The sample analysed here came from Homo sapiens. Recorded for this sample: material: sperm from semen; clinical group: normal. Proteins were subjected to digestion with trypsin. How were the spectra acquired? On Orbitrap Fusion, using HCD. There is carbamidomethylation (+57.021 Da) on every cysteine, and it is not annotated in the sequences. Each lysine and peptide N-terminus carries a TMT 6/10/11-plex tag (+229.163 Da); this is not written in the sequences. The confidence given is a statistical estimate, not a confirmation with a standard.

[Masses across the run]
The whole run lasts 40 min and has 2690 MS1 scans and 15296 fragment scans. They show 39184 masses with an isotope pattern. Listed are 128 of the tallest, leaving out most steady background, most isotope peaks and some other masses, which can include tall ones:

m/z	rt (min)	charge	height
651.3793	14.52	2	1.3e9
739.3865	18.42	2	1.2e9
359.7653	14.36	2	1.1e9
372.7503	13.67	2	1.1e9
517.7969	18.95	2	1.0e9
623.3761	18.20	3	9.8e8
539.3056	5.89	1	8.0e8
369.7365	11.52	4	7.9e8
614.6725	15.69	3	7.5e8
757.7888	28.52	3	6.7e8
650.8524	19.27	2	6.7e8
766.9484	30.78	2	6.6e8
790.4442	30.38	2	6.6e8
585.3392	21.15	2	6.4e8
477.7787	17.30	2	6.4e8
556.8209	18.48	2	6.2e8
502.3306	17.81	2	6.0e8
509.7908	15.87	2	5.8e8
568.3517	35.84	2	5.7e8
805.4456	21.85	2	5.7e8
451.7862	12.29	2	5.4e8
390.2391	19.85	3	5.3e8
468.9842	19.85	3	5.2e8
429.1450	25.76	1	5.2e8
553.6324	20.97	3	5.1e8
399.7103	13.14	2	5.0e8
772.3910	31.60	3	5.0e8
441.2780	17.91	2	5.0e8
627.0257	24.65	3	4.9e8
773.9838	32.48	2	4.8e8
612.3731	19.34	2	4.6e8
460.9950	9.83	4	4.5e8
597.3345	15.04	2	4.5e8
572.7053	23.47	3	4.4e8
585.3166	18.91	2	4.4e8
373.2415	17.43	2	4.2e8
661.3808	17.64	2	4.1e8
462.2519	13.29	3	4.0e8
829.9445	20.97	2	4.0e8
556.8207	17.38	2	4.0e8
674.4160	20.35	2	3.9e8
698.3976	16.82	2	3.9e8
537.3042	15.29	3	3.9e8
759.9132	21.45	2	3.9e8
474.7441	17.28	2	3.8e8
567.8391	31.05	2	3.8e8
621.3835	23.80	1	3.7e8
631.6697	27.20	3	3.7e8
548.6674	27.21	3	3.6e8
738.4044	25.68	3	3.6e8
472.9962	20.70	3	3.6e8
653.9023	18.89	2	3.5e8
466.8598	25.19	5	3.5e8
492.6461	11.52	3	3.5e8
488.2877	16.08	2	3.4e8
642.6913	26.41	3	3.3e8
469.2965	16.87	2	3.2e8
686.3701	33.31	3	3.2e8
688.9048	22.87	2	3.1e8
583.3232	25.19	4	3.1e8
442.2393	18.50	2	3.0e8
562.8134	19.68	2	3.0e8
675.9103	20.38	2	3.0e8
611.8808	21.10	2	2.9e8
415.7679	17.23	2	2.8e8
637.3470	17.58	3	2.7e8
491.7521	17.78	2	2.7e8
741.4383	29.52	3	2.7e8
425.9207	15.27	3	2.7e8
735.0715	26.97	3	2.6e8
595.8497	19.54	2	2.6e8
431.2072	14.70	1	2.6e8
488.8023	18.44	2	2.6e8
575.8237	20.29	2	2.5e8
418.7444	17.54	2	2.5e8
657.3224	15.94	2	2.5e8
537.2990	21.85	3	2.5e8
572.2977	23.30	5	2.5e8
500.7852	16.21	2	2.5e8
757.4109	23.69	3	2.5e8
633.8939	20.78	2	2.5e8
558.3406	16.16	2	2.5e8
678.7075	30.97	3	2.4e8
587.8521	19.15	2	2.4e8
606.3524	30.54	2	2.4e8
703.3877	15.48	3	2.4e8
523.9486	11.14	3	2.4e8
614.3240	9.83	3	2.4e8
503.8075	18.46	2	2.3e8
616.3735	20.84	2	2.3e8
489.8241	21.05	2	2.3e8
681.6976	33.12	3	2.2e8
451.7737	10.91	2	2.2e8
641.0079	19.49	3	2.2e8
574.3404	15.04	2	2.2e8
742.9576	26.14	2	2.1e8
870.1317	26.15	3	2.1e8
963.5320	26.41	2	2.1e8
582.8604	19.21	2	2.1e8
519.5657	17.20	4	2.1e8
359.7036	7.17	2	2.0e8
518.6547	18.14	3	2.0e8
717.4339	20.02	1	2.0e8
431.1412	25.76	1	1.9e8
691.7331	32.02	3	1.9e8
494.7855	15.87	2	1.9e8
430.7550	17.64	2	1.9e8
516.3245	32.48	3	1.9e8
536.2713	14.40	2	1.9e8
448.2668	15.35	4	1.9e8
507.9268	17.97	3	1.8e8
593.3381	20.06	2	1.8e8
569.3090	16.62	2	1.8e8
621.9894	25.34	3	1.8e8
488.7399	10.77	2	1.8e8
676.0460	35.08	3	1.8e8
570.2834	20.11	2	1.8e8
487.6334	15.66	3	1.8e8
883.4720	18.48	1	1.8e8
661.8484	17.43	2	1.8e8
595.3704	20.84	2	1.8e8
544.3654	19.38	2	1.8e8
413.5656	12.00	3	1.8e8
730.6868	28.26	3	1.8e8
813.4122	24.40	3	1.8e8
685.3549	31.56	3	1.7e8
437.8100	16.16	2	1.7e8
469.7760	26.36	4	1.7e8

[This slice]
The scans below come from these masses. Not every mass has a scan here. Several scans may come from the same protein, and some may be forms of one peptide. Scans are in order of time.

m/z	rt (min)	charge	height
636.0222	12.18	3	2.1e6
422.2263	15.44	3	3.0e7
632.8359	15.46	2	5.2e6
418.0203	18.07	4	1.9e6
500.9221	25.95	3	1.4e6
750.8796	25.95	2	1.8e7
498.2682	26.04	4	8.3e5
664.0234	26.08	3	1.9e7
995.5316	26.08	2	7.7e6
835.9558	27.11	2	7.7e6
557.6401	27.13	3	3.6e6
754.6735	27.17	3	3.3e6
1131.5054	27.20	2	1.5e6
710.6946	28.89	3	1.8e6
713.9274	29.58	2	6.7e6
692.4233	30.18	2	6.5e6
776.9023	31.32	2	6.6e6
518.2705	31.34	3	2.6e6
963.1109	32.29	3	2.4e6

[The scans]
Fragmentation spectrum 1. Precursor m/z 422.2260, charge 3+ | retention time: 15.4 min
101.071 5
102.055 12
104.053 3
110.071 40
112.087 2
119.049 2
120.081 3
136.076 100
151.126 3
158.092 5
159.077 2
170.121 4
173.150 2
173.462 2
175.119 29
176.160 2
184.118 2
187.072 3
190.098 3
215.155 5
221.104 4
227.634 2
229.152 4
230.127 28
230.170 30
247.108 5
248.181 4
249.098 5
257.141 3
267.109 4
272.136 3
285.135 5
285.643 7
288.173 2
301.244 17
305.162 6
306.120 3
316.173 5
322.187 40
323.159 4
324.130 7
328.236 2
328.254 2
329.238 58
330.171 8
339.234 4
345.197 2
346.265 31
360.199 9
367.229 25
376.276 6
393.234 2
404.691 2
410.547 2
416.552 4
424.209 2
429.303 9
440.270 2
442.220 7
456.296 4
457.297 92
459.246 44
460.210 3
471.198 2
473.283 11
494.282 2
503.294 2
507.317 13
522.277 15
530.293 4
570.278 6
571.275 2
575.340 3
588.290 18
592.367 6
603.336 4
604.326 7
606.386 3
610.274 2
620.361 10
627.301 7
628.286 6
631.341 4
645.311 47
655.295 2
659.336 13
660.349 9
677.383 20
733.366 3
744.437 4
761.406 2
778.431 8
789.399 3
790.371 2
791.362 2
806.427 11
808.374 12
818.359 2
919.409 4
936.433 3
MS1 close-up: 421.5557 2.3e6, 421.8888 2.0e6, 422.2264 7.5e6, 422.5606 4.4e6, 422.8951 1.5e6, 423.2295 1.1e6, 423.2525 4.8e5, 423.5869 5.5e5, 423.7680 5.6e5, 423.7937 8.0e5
Candidates, best first:
  VQYGEHFR, 0.99
From: Protein FAM209A (FAM209A, Q5JX71)
Matched peaks: imm(Y) (136.076), b2 (457.297), b1 (329.238), y5 (645.311), y3 (459.246), imm(H) (110.071), y2 (322.187), whole tag (230.170), y1 (175.119), y3²⁺ (230.127), b4 (677.383), y4 (588.290), a1 (301.244), y6 (808.374), imm(E) (102.055), b5 (806.427), b3 (620.361), a2 (429.303), a5 (778.431), y3-NH3 (442.220), GEH internal (324.130), y5-H2O (627.301), y4-H2O²⁺ (285.643), y2-NH3 (305.162), a3 (592.367), y5-NH3 (628.286), y4-H2O (570.278), imm(Q) (101.071), HF internal (285.135), EH-H2O internal (249.098), y1-NH3 (158.092), EH internal (267.109), b3-NH3 (603.336), prec-NH3³⁺ (416.552), y5²⁺ (323.159), y7-NH3 (919.409), GEH-H2O internal (306.120), HF-CO internal (257.141), y7-NH3²⁺ (460.210), imm(F) (120.081), y7 (936.433), b5-NH3 (789.399), GE internal (187.072), y6-H2O (790.371), b2-NH3 (440.270), y6²⁺ (404.691), imm(R-NH3) (112.087), GE-CO internal (159.077), GEHF internal (471.198)

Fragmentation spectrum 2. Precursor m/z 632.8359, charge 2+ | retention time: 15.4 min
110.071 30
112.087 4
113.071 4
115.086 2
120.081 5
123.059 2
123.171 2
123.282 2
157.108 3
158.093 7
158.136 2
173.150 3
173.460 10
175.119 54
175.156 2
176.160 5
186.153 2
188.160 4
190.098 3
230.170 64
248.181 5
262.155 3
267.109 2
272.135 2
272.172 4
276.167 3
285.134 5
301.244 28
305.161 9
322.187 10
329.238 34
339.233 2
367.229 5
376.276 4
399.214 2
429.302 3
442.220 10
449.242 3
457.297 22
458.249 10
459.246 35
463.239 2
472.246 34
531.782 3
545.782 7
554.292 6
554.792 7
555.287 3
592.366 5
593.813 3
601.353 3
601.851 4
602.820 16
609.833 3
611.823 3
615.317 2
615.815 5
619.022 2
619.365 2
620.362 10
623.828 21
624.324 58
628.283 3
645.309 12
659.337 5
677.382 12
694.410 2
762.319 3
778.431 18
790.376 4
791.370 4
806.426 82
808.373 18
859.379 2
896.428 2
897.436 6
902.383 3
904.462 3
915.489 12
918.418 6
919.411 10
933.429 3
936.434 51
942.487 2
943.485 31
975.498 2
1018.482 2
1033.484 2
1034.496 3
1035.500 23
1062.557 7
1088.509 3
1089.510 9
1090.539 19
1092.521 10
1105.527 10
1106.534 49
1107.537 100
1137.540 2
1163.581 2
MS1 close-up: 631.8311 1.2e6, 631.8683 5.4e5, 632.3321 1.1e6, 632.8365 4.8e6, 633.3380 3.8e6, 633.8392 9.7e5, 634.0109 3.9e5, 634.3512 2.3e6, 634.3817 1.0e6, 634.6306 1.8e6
The same neutral mass as scan 1, in a different charge state and at about the same time. Shared peaks include that scan's b4, b5, y1, y2, y3, y5, y6 and y7.
Candidates, best first:
  VQYGEHFR, 0.99
From: Protein FAM209A (FAM209A, Q5JX71)
Matched peaks: b5 (806.426), whole tag (230.170), prec-NH3²⁺ (624.324), y1 (175.119), y7 (936.434), y3 (459.246), b6²⁺ (472.246), b1 (329.238), b6 (943.485), imm(H) (110.071), a1 (301.244), b2 (457.297), prec-H2O²⁺ (623.828), y6 (808.373), a5 (778.431), b4 (677.382), a6 (915.489), y5 (645.309), b3 (620.362), y2 (322.187), y3-NH3 (442.220), y7-NH3 (919.411), y2-NH3 (305.161), b7²⁺ (545.782), y1-NH3 (158.093), y7-H2O (918.418), a3 (592.366), HF internal (285.134), imm(F) (120.081), imm(R-NH3) (112.087), a2 (429.302), y1-H2O (157.108), y5-NH3 (628.283), b6-H2O²⁺ (463.239), EH internal (267.109)

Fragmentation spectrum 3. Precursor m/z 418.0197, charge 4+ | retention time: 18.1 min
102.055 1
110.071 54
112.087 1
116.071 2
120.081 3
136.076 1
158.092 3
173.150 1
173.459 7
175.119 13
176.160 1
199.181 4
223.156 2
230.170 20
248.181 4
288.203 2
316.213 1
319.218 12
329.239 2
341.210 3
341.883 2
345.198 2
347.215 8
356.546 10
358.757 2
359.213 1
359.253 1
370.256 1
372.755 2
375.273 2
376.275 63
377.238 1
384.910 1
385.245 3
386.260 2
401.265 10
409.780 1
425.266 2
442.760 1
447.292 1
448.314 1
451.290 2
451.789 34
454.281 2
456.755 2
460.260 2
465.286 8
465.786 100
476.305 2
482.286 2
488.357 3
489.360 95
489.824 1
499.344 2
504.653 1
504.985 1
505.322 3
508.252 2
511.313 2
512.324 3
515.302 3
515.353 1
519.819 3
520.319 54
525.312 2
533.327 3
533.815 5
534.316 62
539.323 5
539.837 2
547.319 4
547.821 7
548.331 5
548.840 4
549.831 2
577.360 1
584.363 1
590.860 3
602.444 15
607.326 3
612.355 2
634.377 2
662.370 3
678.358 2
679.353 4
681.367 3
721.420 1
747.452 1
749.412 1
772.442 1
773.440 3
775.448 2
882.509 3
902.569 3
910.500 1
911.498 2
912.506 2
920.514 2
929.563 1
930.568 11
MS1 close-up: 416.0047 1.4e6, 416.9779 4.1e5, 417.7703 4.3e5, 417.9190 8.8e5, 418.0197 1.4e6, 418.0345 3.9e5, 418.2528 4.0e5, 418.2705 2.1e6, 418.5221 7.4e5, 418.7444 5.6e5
Candidates, best first: no peptide assigned

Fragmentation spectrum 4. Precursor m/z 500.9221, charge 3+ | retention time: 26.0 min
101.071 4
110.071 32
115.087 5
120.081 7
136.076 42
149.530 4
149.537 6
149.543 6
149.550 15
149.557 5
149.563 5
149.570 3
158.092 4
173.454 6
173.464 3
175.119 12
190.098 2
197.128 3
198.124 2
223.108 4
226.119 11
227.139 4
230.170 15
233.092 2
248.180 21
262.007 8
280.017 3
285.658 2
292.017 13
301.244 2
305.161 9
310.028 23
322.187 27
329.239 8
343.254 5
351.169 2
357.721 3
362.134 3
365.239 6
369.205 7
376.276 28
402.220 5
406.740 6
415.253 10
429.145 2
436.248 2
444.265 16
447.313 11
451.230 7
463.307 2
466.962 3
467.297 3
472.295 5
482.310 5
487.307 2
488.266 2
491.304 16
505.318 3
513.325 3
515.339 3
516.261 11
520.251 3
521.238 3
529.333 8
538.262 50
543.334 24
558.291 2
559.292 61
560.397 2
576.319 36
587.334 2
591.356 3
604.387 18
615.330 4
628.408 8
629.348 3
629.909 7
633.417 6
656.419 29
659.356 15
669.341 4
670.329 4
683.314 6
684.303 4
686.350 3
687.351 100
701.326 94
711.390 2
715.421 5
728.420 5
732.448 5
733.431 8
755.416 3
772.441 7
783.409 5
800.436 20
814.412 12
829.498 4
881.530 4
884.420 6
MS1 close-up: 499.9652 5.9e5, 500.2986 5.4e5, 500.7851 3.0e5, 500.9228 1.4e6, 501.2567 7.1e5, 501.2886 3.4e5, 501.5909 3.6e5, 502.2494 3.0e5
Candidates, best first:
  VDDQIYSEFR, 0.99
From: Protein PBDC1 (PBDC1, Q9BVG4)
Matched peaks: b4 (687.351), y5 (701.326), b3 (559.292), y4 (538.262), imm(Y) (136.076), y2 (322.187), b5 (800.436), b2 (444.265), whole tag (230.170), a4 (659.356), y1 (175.119), y6 (814.412), y3²⁺ (226.119), y2-NH3 (305.161), b1 (329.239), imm(F) (120.081), y3 (451.230), a5 (772.441), y5-H2O (683.314), b5-NH3 (783.409), y1-NH3 (158.092), y5-NH3 (684.303), imm(Q) (101.071), b4-H2O (669.341), b4-NH3 (670.329), y4-NH3 (521.238), y4-H2O (520.251), a1 (301.244), y5²⁺ (351.169)

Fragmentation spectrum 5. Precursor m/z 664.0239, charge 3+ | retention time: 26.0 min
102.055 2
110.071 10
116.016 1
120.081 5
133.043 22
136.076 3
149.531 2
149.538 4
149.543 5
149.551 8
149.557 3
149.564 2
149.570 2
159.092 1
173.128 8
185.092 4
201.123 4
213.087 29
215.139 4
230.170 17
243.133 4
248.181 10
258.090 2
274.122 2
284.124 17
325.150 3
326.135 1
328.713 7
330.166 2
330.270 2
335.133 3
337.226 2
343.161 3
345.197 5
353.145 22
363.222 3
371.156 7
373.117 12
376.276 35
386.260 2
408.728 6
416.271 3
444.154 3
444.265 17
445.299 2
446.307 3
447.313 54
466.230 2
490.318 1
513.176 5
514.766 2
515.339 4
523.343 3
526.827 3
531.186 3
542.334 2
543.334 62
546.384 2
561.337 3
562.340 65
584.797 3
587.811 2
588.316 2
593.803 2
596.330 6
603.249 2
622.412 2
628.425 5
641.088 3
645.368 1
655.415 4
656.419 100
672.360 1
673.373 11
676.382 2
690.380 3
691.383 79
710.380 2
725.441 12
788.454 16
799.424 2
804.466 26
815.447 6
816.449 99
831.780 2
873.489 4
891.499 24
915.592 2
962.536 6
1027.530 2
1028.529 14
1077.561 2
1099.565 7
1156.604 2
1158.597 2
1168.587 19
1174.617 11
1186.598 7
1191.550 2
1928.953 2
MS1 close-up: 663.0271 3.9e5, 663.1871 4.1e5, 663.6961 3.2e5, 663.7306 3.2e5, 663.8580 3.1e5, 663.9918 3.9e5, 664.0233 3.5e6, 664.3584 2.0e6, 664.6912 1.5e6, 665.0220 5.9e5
Candidates, best first:
  DVVICPDASLEDAK, 0.99
From: Parkinson disease protein 7 (PARK7, Q99497)
Matched peaks: b4 (656.419), b5 (816.449), y4 (691.383), y3 (562.340), b3 (543.334), y2 (447.313), y1 (376.276), PD internal (213.087), y5 (804.466), y6 (891.499), imm(C(cam)) (133.043), b9-H2O (1168.587), whole tag (230.170), PDA internal (284.124), b2 (444.265), a5 (788.454), b7 (1028.529), CPD internal (373.117), y4-H2O (673.373), y9 (1174.617), SL-CO internal (173.128), b8 (1099.565), PDAS internal (371.156), b9 (1186.598), y7 (962.536), a4 (628.425), b1 (345.197), LE-CO internal (215.139), SL internal (201.123), a3 (515.339), PD-CO internal (185.092), y6-H2O (873.489), LE internal (243.133), CPDA internal (444.154), a2 (416.271), IC internal (274.122), y8 (1077.561), y9²⁺+i (588.316), CP internal (258.090), SLE internal (330.166), y9-H2O (1156.604), a9 (1158.597), imm(E) (102.055), y9²⁺ (587.811)

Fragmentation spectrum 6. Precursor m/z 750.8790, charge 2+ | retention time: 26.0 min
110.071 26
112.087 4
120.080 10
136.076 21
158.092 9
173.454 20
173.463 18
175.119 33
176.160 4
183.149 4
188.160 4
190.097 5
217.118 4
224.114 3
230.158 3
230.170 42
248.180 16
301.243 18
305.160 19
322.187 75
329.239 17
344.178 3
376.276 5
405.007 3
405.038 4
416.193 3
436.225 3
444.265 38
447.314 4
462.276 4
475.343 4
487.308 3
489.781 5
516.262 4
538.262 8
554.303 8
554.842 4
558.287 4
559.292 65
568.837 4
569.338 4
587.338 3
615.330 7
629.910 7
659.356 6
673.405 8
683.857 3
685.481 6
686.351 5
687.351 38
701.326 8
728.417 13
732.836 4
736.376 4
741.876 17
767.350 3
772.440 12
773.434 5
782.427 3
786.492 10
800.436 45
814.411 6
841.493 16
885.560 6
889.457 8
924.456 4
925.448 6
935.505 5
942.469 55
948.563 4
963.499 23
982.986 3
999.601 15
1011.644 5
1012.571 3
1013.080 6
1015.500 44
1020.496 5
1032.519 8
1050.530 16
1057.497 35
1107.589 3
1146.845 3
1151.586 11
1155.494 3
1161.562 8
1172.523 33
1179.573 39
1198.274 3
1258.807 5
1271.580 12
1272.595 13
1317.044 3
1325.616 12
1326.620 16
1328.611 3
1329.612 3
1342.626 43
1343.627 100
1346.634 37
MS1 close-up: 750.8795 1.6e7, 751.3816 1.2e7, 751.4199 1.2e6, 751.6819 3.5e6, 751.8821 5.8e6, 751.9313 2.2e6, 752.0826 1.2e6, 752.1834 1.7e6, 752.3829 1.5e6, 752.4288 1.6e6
The same neutral mass as scan 4, in a different charge state and at about the same time. Shared peaks include that scan's b3, b4, b5, y1, y2, y4, y5 and y6.
Candidates, best first:
  VDDQIYSEFR, 0.99
From: Protein PBDC1 (PBDC1, Q9BVG4)
Matched peaks: y2 (322.187), b3 (559.292), y7 (942.469), b5 (800.436), whole tag (230.170), b8 (1179.573), b4 (687.351), b2 (444.265), y8 (1057.497), y1 (175.119), y9 (1172.523), b6 (963.499), imm(Y) (136.076), y2-NH3 (305.160), a1 (301.243), prec-H2O²⁺ (741.876), b1 (329.239), b7 (1050.530), a5 (772.440), imm(F) (120.080), y1-NH3 (158.092), y5 (701.326), b8-H2O (1161.562), b7-H2O (1032.519), y4 (538.262), y6 (814.411), y7-NH3 (925.448), a4 (659.356), a6 (935.505), y7-H2O (924.456), imm(R-NH3) (112.087), b5-H2O (782.427), y9-NH3 (1155.494)

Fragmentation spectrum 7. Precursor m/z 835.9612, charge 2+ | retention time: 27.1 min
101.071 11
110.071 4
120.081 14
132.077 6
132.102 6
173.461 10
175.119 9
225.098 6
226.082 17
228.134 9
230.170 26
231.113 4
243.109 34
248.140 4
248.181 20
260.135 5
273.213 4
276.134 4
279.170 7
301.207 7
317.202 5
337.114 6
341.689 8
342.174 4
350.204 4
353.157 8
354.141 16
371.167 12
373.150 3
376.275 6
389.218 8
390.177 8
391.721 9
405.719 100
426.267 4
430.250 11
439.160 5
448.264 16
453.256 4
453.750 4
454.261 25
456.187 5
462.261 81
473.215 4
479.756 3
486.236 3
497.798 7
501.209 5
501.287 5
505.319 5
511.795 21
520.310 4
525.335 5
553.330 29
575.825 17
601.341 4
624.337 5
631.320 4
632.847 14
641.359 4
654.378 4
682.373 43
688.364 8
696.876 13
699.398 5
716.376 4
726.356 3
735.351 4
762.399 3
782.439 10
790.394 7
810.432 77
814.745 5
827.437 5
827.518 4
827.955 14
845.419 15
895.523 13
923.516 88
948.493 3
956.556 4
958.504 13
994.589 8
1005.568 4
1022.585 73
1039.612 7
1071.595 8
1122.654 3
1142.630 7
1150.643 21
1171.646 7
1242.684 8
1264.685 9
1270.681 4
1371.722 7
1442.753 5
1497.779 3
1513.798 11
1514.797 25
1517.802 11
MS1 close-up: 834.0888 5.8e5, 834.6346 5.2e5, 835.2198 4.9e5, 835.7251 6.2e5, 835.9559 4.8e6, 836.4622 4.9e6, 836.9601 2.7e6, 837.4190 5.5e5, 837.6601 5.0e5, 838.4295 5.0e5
Candidates, best first:
  SHVEQLVQNQFI, 0.90
From: Threonine synthase-like 1 (THNSL1, Q8IYQ7)
Matched peaks: b6 (923.516), b6²⁺ (462.261), b5 (810.432), b7 (1022.585), b4 (682.373), QN internal (243.109), b3 (553.330), whole tag (230.170), b2 (454.261), b7²⁺ (511.795), b8 (1150.643), b8²⁺ (575.825), imm(F) (120.081), b9²⁺ (632.847), a6 (895.523), b10²⁺ (696.876), QNQ internal (371.167), imm(Q) (101.071), a5 (782.439), b9 (1264.685), VQ internal (228.134), y3-H2O (389.218), NQF internal (390.177), b10-NH3²⁺ (688.364), a7 (994.589), y2 (279.170), y1 (132.102), prec-NH3²⁺ (827.437), a3 (525.335), b1 (317.202), b9-NH3²⁺ (624.337), a2 (426.267), b6-NH3²⁺ (453.750), imm(H) (110.071), a4 (654.378), b6-H2O²⁺ (453.256), QF internal (276.134), QF-CO internal (248.140), a8 (1122.654)

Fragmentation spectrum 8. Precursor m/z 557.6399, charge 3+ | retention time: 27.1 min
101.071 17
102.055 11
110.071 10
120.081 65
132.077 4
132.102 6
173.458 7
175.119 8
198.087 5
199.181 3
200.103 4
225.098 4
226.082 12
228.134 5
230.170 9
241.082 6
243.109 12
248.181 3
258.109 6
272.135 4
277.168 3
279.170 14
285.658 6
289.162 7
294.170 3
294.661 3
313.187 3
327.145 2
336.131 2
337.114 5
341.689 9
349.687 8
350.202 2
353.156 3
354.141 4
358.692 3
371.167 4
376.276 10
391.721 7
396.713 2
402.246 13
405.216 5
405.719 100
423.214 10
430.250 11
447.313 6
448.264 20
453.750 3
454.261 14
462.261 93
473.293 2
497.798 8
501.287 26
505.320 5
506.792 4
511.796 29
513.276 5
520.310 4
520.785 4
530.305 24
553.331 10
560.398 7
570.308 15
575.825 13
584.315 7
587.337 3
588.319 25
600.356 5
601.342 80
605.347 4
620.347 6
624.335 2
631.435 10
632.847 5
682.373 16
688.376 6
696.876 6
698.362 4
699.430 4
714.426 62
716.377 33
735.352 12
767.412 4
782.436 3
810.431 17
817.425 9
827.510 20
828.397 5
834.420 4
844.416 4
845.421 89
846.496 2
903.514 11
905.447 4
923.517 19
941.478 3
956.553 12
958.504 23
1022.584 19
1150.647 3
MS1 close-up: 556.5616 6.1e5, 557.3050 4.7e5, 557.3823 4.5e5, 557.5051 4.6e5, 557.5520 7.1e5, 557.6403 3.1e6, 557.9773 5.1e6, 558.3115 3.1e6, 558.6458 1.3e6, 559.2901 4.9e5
Same neutral mass as scan 7, in a different charge state and at about the same time. Recurring here: that scan's b7, b7²⁺, b8, b8²⁺, b9²⁺, b10²⁺, y1 and y2.
Candidates, best first:
  SHVEQLVQNQFI, 0.99
From: Threonine synthase-like 1 (THNSL1, Q8IYQ7)
Matched peaks: b5²⁺ (405.719), b6²⁺ (462.261), imm(F) (120.081), b7²⁺ (511.796), b7 (1022.584), b6 (923.517), imm(Q) (101.071), b5 (810.431), b4 (682.373), b2 (454.261), y2 (279.170), b8²⁺ (575.825), imm(E) (102.055), imm(H) (110.071), b3 (553.331), whole tag (230.170), b4²⁺ (341.689), y1 (132.102), b10²⁺ (696.876), b9²⁺ (632.847), QNQ internal (371.167), b6-NH3²⁺ (453.750), b3²⁺ (277.168), b8 (1150.647), a5 (782.436), b9-NH3²⁺ (624.335), b5-H2O²⁺ (396.713)
Apparently also in the isolation window: NFEDVAFDEK, 3+, precursor 557.96. Ions: y1 (376.276), y2 (505.320), y3 (620.347), b4 (735.352), y4 (767.412), b5 (834.420)

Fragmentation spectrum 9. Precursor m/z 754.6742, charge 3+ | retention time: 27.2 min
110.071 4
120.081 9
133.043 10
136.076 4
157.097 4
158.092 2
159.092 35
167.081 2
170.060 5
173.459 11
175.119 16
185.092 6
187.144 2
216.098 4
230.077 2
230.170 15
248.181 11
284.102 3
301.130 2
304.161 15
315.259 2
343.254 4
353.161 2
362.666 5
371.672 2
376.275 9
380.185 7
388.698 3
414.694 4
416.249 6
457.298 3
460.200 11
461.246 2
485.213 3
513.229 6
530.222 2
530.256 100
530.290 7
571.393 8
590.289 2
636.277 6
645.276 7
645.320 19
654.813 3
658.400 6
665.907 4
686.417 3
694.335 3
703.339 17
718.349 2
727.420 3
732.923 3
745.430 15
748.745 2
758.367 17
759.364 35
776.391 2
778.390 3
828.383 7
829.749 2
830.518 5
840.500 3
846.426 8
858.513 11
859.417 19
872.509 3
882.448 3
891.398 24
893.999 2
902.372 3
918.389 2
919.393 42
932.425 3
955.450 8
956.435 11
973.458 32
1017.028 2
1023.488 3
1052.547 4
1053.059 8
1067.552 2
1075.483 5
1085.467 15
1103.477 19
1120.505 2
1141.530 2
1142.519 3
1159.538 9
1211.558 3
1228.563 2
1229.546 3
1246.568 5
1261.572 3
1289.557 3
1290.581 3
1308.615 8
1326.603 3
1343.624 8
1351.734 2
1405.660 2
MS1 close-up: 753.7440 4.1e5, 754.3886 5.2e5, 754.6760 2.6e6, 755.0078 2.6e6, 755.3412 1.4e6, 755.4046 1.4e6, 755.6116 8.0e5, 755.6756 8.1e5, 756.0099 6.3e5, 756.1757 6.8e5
Candidates, best first:
  WNDNCPSWNTIDPEER, 0.99
From: Calpain-2 catalytic subunit (CAPN2, P17655)
Matched peaks: y4 (530.256), b5 (919.393), imm(W) (159.092), b4 (759.364), y8 (973.458), a5 (891.398), y7 (859.417), b7 (1103.477), b3 (645.320), y6 (758.367), y1 (175.119), whole tag (230.170), y2 (304.161), b7-H2O (1085.467), y8-NH3 (956.435), imm(C(cam)) (133.043), y9 (1159.538), y11 (1343.624), y8-H2O (955.450), b2 (530.290), b1 (416.249), y4-NH3 (513.229), PS internal (185.092), y10 (1246.568), a7 (1075.483), NT internal (216.098), PS-CO internal (157.097), b8 (1289.557), y10-NH3 (1229.546), y9-NH3 (1142.519), PSWN internal (485.213), y11-NH3 (1326.603), b5-NH3 (902.372), WN internal (301.130), PS-H2O internal (167.081), y10-H2O (1228.563), y9-H2O (1141.530), y1-NH3 (158.092), ND internal (230.077)

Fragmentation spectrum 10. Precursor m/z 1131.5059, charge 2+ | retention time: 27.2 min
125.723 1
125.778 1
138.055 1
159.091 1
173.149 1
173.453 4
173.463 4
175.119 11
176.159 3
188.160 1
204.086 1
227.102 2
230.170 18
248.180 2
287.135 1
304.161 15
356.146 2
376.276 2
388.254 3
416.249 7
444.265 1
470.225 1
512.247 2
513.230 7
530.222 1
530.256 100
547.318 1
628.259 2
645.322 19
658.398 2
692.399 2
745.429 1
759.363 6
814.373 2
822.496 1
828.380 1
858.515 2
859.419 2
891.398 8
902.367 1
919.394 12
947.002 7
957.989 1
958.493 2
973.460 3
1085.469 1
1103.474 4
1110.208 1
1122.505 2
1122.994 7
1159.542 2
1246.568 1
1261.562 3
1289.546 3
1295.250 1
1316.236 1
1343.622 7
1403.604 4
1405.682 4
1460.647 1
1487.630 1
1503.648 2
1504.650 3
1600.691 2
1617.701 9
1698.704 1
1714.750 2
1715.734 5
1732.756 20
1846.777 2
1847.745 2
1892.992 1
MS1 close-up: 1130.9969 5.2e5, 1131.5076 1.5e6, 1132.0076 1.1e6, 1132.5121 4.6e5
Same neutral mass as scan 9, at another charge and at about the same time. The peaks in common include scan 9's y1, y2, y4, y7, y8, y9, y10 and y11.
Candidates, best first:
  WNDNCPSWNTIDPEER, 0.99
From: Calpain-2 catalytic subunit (CAPN2, P17655)
Matched peaks: y4 (530.256), b12 (1732.756), b3 (645.322), whole tag (230.170), y2 (304.161), b5 (919.394), y1 (175.119), a5 (891.398), y4-NH3 (513.230), prec-NH3²⁺ (1122.994), b1 (416.249), y11 (1343.622), b4 (759.363), b12-NH3 (1715.734), b7 (1103.474), b9 (1403.604), b10 (1504.650), a1 (388.254), a8 (1261.562), y8 (973.460), b8 (1289.546), y15 (1846.777), y7 (859.419), PE internal (227.102), y4-H2O (512.247), y12 (1503.648), b11-NH3 (1600.691), PEE internal (356.146), prec-H2O²⁺ (1122.505), y9 (1159.542), y5-NH3 (628.259), b12-H2O (1714.750), y2-NH3 (287.135), y10 (1246.568), b10-NH3 (1487.630), imm(W) (159.091), b7-H2O (1085.469), b5-NH3 (902.367)

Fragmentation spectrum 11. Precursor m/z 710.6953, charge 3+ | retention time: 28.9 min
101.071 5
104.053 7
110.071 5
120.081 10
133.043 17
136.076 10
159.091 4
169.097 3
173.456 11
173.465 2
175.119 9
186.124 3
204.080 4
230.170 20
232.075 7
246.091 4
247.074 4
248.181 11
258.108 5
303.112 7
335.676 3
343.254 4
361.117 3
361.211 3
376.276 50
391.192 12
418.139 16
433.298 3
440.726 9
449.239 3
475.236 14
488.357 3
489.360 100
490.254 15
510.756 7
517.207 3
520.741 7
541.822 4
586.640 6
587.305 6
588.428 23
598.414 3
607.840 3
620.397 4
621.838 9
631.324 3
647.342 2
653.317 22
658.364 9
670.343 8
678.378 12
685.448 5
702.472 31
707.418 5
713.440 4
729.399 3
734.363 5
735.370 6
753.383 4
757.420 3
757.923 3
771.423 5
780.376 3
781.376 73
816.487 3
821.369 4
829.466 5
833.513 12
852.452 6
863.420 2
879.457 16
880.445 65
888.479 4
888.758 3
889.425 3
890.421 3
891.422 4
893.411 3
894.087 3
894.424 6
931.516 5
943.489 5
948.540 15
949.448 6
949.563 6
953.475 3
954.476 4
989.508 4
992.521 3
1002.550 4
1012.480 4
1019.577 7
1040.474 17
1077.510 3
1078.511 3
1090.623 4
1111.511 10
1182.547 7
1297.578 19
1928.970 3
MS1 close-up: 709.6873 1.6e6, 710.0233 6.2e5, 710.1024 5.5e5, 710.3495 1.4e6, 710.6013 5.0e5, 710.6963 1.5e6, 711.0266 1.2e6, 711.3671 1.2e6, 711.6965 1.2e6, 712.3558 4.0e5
Candidates, best first:
  MEYQVCAADMNVLK, 0.99
From: Threonine synthase-like 1 (THNSL1, Q8IYQ7)
Matched peaks: y2 (489.360), b4 (781.376), b5 (880.445), y1 (376.276), y4 (702.472), y3 (588.428), b3 (653.317), whole tag (230.170), b9 (1297.578), b6 (1040.474), imm(C(cam)) (133.043), CAAD internal (418.139), y6 (948.540), b2 (490.254), y5 (833.513), b7 (1111.511), imm(Y) (136.076), y7 (1019.577), CAA internal (303.112), CA internal (232.075), b8 (1182.547), imm(M) (104.053), a5 (852.452), y4-NH3 (685.448), y6-NH3 (931.516), AAD internal (258.108), imm(Q) (101.071), y7-NH3 (1002.550), MN internal (246.091), y8 (1090.623), a6 (1012.480), CA-CO internal (204.080), DM internal (247.074), a4 (753.383), DMN internal (361.117), y5-NH3 (816.487), b1 (361.211), b5-NH3 (863.420)

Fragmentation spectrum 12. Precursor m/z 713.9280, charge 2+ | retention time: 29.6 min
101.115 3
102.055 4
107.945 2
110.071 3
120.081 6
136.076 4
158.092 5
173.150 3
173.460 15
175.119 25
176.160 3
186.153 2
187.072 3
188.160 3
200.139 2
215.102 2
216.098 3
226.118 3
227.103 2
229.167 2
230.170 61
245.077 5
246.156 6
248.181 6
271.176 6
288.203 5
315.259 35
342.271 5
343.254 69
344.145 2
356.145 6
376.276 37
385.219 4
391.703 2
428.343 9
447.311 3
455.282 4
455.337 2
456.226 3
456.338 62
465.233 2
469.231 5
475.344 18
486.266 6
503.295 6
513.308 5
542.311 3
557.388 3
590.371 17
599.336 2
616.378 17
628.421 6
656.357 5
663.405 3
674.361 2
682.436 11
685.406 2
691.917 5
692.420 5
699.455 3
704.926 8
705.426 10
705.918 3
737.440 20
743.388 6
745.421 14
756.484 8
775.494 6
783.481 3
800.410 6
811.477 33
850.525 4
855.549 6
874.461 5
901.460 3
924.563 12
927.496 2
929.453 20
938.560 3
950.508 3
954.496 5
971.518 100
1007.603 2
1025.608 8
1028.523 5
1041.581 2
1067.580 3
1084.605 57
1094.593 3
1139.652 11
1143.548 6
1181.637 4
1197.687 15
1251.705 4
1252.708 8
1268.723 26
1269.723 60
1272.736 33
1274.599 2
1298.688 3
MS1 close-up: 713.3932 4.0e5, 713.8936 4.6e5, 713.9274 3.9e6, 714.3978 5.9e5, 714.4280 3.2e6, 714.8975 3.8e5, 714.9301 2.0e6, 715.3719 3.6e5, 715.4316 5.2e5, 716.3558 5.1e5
Candidates, best first:
  ILPEEITNLR, 0.99
From: Leucine-rich repeat-containing protein 40 (LRRC40, Q9H9A6)
Matched peaks: y8 (971.518), b1 (343.254), b2 (456.338), whole tag (230.170), y9 (1084.605), a1 (315.259), b5 (811.477), y1 (175.119), y5 (616.378), y6 (745.421), b6 (924.563), b4 (682.436), b8 (1139.652), prec-H2O²⁺+i (705.426), a2 (428.343), b7 (1025.608), prec-H2O²⁺ (704.926), PEE internal (356.145), y8²⁺ (486.266), y2-NH3 (271.176), y4 (503.295), LPEE internal (469.231), y2 (288.203), y8-NH3 (954.496), y7 (874.461), y1-NH3 (158.092), y3-NH3 (385.219), imm(E) (102.055), y9-NH3 (1067.580), a5 (783.481), TN internal (216.098), PE internal (227.103), b7-H2O (1007.603)

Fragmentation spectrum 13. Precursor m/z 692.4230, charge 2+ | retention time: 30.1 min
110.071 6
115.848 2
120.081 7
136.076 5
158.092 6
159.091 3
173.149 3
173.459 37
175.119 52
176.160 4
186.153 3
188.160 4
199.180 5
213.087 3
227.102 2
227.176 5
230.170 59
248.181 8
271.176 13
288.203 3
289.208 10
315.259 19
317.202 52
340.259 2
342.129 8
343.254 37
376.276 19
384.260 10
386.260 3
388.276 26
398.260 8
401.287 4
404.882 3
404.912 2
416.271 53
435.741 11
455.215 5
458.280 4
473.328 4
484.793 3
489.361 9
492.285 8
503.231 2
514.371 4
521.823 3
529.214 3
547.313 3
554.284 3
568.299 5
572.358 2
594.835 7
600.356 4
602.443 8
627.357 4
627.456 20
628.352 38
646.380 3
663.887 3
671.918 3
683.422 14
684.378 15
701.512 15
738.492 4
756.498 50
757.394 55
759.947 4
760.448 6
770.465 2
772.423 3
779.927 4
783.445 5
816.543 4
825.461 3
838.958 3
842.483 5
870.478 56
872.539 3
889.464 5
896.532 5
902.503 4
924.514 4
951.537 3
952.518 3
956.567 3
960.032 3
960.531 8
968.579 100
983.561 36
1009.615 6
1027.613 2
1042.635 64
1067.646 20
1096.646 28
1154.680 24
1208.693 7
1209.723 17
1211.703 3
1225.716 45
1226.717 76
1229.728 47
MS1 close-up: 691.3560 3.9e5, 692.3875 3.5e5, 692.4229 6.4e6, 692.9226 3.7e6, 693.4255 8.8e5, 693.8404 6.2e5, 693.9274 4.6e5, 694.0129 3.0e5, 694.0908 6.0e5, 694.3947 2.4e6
Candidates, best first:
  SVPDEIILLR, 0.99
From: Leucine-rich repeat-containing protein 40 (LRRC40, Q9H9A6)
Matched peaks: y8 (968.579), whole tag (230.170), b6 (870.478), b5 (757.394), b2 (416.271), b1 (317.202), y1 (175.119), y6 (756.498), b4 (628.352), b7 (983.561), b8 (1096.646), a2 (388.276), y9 (1067.646), y5 (627.456), b9 (1209.723), prec-H2O²⁺ (683.422), y2-NH3 (271.176), y3-NH3 (384.260), a1 (289.208), b2-H2O (398.260), PDE internal (342.129), y1-NH3 (158.092), PDEI internal (455.215), II internal (227.176), PDEII internal (568.299), II-CO internal (199.180), a6 (842.483), y3 (401.287), a4 (600.356), y6-H2O (738.492), y4 (514.371), y8²⁺ (484.793), y2 (288.203), PD internal (213.087), IIL internal (340.259)
Apparently also in the isolation window: LPEDVLLK, 2+, precursor 692.94. Ions: y1 (376.276), y2 (489.361), y3 (602.443), b4 (684.378), y4 (701.512), b5 (783.445), y5 (816.543), b6 (896.532), b7 (1009.615), y7 (1042.635)

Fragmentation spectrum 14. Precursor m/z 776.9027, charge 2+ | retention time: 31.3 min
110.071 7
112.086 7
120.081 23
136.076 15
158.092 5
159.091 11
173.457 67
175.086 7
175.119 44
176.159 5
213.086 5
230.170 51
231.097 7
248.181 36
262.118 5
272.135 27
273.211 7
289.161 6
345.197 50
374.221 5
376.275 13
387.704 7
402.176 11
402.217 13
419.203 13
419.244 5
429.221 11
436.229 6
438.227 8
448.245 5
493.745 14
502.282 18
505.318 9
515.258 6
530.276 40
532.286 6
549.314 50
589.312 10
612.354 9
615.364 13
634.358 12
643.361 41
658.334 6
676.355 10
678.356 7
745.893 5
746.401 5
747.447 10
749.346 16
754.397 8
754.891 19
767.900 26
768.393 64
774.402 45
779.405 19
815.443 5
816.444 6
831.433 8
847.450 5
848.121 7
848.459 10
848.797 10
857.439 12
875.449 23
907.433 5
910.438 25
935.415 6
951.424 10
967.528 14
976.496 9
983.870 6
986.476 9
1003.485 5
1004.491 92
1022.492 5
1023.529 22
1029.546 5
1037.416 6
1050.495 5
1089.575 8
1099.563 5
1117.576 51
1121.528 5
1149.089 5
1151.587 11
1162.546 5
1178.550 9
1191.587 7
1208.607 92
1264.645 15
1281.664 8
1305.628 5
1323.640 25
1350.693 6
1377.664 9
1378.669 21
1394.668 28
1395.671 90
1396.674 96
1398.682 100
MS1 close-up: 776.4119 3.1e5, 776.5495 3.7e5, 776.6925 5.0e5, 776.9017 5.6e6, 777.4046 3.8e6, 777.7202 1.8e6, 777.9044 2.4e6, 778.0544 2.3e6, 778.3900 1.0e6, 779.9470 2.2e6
Candidates, best first:
  DGQLMTELFNR, 0.99
From: Threonine synthase-like 1 (THNSL1, Q8IYQ7)
Matched peaks: b7 (1004.491), y10 (1208.607), prec-NH3²⁺ (768.393), b8 (1117.576), whole tag (230.170), b1 (345.197), y4 (549.314), b5 (774.402), y1 (175.119), b4 (643.361), b3 (530.276), y2-NH3 (272.135), prec-H2O²⁺ (767.900), y7 (910.438), imm(F) (120.081), b6 (875.449), y8 (1023.529), y6 (779.405), a3 (502.282), b9 (1264.645), a4 (615.364), y3-NH3 (419.203), b2 (402.217), b6-H2O (857.439), y9 (1151.587), a7 (976.496), b7-H2O (986.476), a8 (1089.575), imm(R-NH3) (112.086), TE internal (231.097), y10-NH3 (1191.587), y5 (678.356), y3 (436.229), y4-NH3 (532.286), y2 (289.161), y1-NH3 (158.092), a2 (374.221), TE-H2O internal (213.086), a5 (746.401), a6 (847.450), FN internal (262.118), b8-H2O (1099.563)

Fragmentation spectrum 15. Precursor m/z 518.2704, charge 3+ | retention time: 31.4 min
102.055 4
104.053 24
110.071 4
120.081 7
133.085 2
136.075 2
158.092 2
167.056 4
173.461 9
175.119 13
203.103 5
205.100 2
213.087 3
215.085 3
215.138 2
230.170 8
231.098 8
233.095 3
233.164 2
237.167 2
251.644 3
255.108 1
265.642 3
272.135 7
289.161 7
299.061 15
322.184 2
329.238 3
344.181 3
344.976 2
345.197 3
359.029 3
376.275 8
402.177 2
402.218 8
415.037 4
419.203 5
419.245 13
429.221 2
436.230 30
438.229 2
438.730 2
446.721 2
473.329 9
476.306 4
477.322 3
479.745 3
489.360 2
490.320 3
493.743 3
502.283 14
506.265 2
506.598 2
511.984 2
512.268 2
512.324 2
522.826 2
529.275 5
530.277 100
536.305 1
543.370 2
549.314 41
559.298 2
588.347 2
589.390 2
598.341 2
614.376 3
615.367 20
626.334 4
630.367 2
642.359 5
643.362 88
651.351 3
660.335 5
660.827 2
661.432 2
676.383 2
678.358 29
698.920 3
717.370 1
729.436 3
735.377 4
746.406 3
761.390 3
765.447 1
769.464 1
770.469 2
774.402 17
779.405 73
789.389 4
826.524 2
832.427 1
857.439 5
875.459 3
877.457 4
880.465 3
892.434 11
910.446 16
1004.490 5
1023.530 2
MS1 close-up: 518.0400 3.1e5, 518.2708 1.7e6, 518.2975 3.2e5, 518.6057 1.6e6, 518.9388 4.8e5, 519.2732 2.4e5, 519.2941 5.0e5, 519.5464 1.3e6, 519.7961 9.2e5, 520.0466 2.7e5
The same neutral mass as scan 14, at another charge and at about the same time. Shared peaks include that scan's y1, y2, y3, y4, y5, y6, y7 and y8.
Candidates, best first:
  DGQLMTELFNR, 0.99
From: Threonine synthase-like 1 (THNSL1, Q8IYQ7)
Matched peaks: b3 (530.277), b4 (643.362), y6 (779.405), y4 (549.314), y3 (436.230), y5 (678.358), imm(M) (104.053), a4 (615.367), b5 (774.402), y7 (910.446), a3 (502.283), y1 (175.119), y7-H2O (892.434), TE internal (231.098), b2 (402.218), whole tag (230.170), imm(F) (120.081), y2-NH3 (272.135), y2 (289.161), b6-H2O (857.439), b7 (1004.490), TE-CO internal (203.103), y3-NH3 (419.203), b4-NH3 (626.334), imm(E) (102.055), TE-H2O internal (213.087), MT-H2O internal (215.085), MT internal (233.095), b1 (345.197), y6-H2O (761.390), TEL internal (344.181), a5 (746.406), y8²⁺ (512.268), y1-NH3 (158.092), y7-H2O²⁺ (446.721), y8 (1023.530), MT-CO internal (205.100)

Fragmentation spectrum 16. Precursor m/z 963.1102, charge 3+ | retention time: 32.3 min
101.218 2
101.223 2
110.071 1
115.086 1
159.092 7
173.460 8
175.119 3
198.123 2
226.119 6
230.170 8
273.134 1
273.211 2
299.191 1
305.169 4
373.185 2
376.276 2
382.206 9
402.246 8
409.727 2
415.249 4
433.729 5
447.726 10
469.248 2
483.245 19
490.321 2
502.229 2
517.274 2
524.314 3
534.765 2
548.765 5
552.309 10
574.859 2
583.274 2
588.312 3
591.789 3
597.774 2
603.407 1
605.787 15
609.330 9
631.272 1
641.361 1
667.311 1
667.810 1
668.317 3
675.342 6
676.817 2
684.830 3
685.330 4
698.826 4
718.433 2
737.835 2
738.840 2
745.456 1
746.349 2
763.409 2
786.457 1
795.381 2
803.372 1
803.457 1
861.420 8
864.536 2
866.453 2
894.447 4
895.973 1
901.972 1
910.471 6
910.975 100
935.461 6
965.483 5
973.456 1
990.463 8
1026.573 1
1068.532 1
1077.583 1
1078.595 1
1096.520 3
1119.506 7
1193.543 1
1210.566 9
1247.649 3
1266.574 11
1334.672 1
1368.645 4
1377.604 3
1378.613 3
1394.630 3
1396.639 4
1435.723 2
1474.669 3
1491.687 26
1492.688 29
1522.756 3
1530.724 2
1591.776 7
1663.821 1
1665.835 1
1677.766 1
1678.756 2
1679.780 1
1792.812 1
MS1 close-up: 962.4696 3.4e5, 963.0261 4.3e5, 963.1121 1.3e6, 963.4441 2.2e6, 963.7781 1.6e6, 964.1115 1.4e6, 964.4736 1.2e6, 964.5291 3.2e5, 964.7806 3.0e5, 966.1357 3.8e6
Candidates, best first:
  ANHGPGMAMNWPQFEEWSADLNR, 0.99
From: Protein kinase C and casein kinase substrate in neurons protein 2 (PACSIN2, Q9UNF0)
Matched peaks: y12+i (1492.688), y12 (1491.687), b8²⁺ (483.245), b10²⁺ (605.787), y10 (1266.574), b3 (552.309), b7²⁺ (447.726), b6²⁺ (382.206), b4 (609.330), b10 (1210.566), y3 (402.246), y8 (990.463), whole tag (230.170), y7 (861.420), y9 (1119.506), imm(W) (159.092), y6 (675.342), PQ internal (226.119), b9²⁺ (548.765), b8 (965.483), b2 (415.249), a11 (1368.645), b11²⁺ (698.826), b11 (1396.639), b4²⁺ (305.169), b7 (894.447), y1 (175.119), a3 (524.314), y11 (1394.630), b9 (1096.520), y5 (588.312), y11-NH3+i (1378.613), y11-NH3 (1377.604), y12-NH3 (1474.669), y13+i (1678.756), PQFE internal (502.229), PQF internal (373.185), b6 (763.409), b12-NH3²⁺ (738.840), PQ-CO internal (198.123), y12²⁺ (746.349), y4 (517.274), a7 (866.453), a1 (273.211), y12-NH3²⁺ (737.835), PQFEE internal (631.272), imm(H) (110.071), y13 (1677.766), a9 (1068.532), b10-NH3 (1193.543)

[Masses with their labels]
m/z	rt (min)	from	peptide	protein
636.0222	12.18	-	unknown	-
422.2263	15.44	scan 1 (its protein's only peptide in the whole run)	VQYGEHFR	FAM209A (rests on one peptide)
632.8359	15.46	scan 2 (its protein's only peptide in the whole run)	VQYGEHFR	FAM209A (rests on one peptide)
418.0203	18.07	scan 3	unknown	-
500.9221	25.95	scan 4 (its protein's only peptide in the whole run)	VDDQIYSEFR	PBDC1 (rests on one peptide)
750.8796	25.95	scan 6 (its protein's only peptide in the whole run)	VDDQIYSEFR	PBDC1 (rests on one peptide)
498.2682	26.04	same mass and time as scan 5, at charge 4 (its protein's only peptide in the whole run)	DVVICPDASLEDAK	PARK7 (rests on one peptide)
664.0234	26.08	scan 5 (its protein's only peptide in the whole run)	DVVICPDASLEDAK	PARK7 (rests on one peptide)
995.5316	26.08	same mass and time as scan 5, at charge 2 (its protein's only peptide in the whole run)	DVVICPDASLEDAK	PARK7 (rests on one peptide)
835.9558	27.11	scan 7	SHVEQLVQNQFI	THNSL1
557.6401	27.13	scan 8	SHVEQLVQNQFI	THNSL1
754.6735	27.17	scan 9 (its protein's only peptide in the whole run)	WNDNCPSWNTIDPEER	CAPN2 (rests on one peptide)
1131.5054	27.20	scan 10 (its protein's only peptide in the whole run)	WNDNCPSWNTIDPEER	CAPN2 (rests on one peptide)
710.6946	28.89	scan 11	MEYQVCAADMNVLK	THNSL1
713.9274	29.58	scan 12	ILPEEITNLR	LRRC40
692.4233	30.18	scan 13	SVPDEIILLR	LRRC40
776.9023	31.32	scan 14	DGQLMTELFNR	THNSL1
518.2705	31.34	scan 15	DGQLMTELFNR	THNSL1
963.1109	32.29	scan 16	ANHGPGMAMNWPQFEEWSADLNR	PACSIN2

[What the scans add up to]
- Scans 7, 8, 11, 14 and 15: 3 peptides of Threonine synthase-like 1 (THNSL1, Q8IYQ7). These scans cover residues 583-593 and 718-743 of its 743 residues.
- Scans 12 and 13: 2 peptides of Leucine-rich repeat-containing protein 40 (LRRC40, Q9H9A6). These scans cover residues 142-151 and 303-312 of its 602 residues.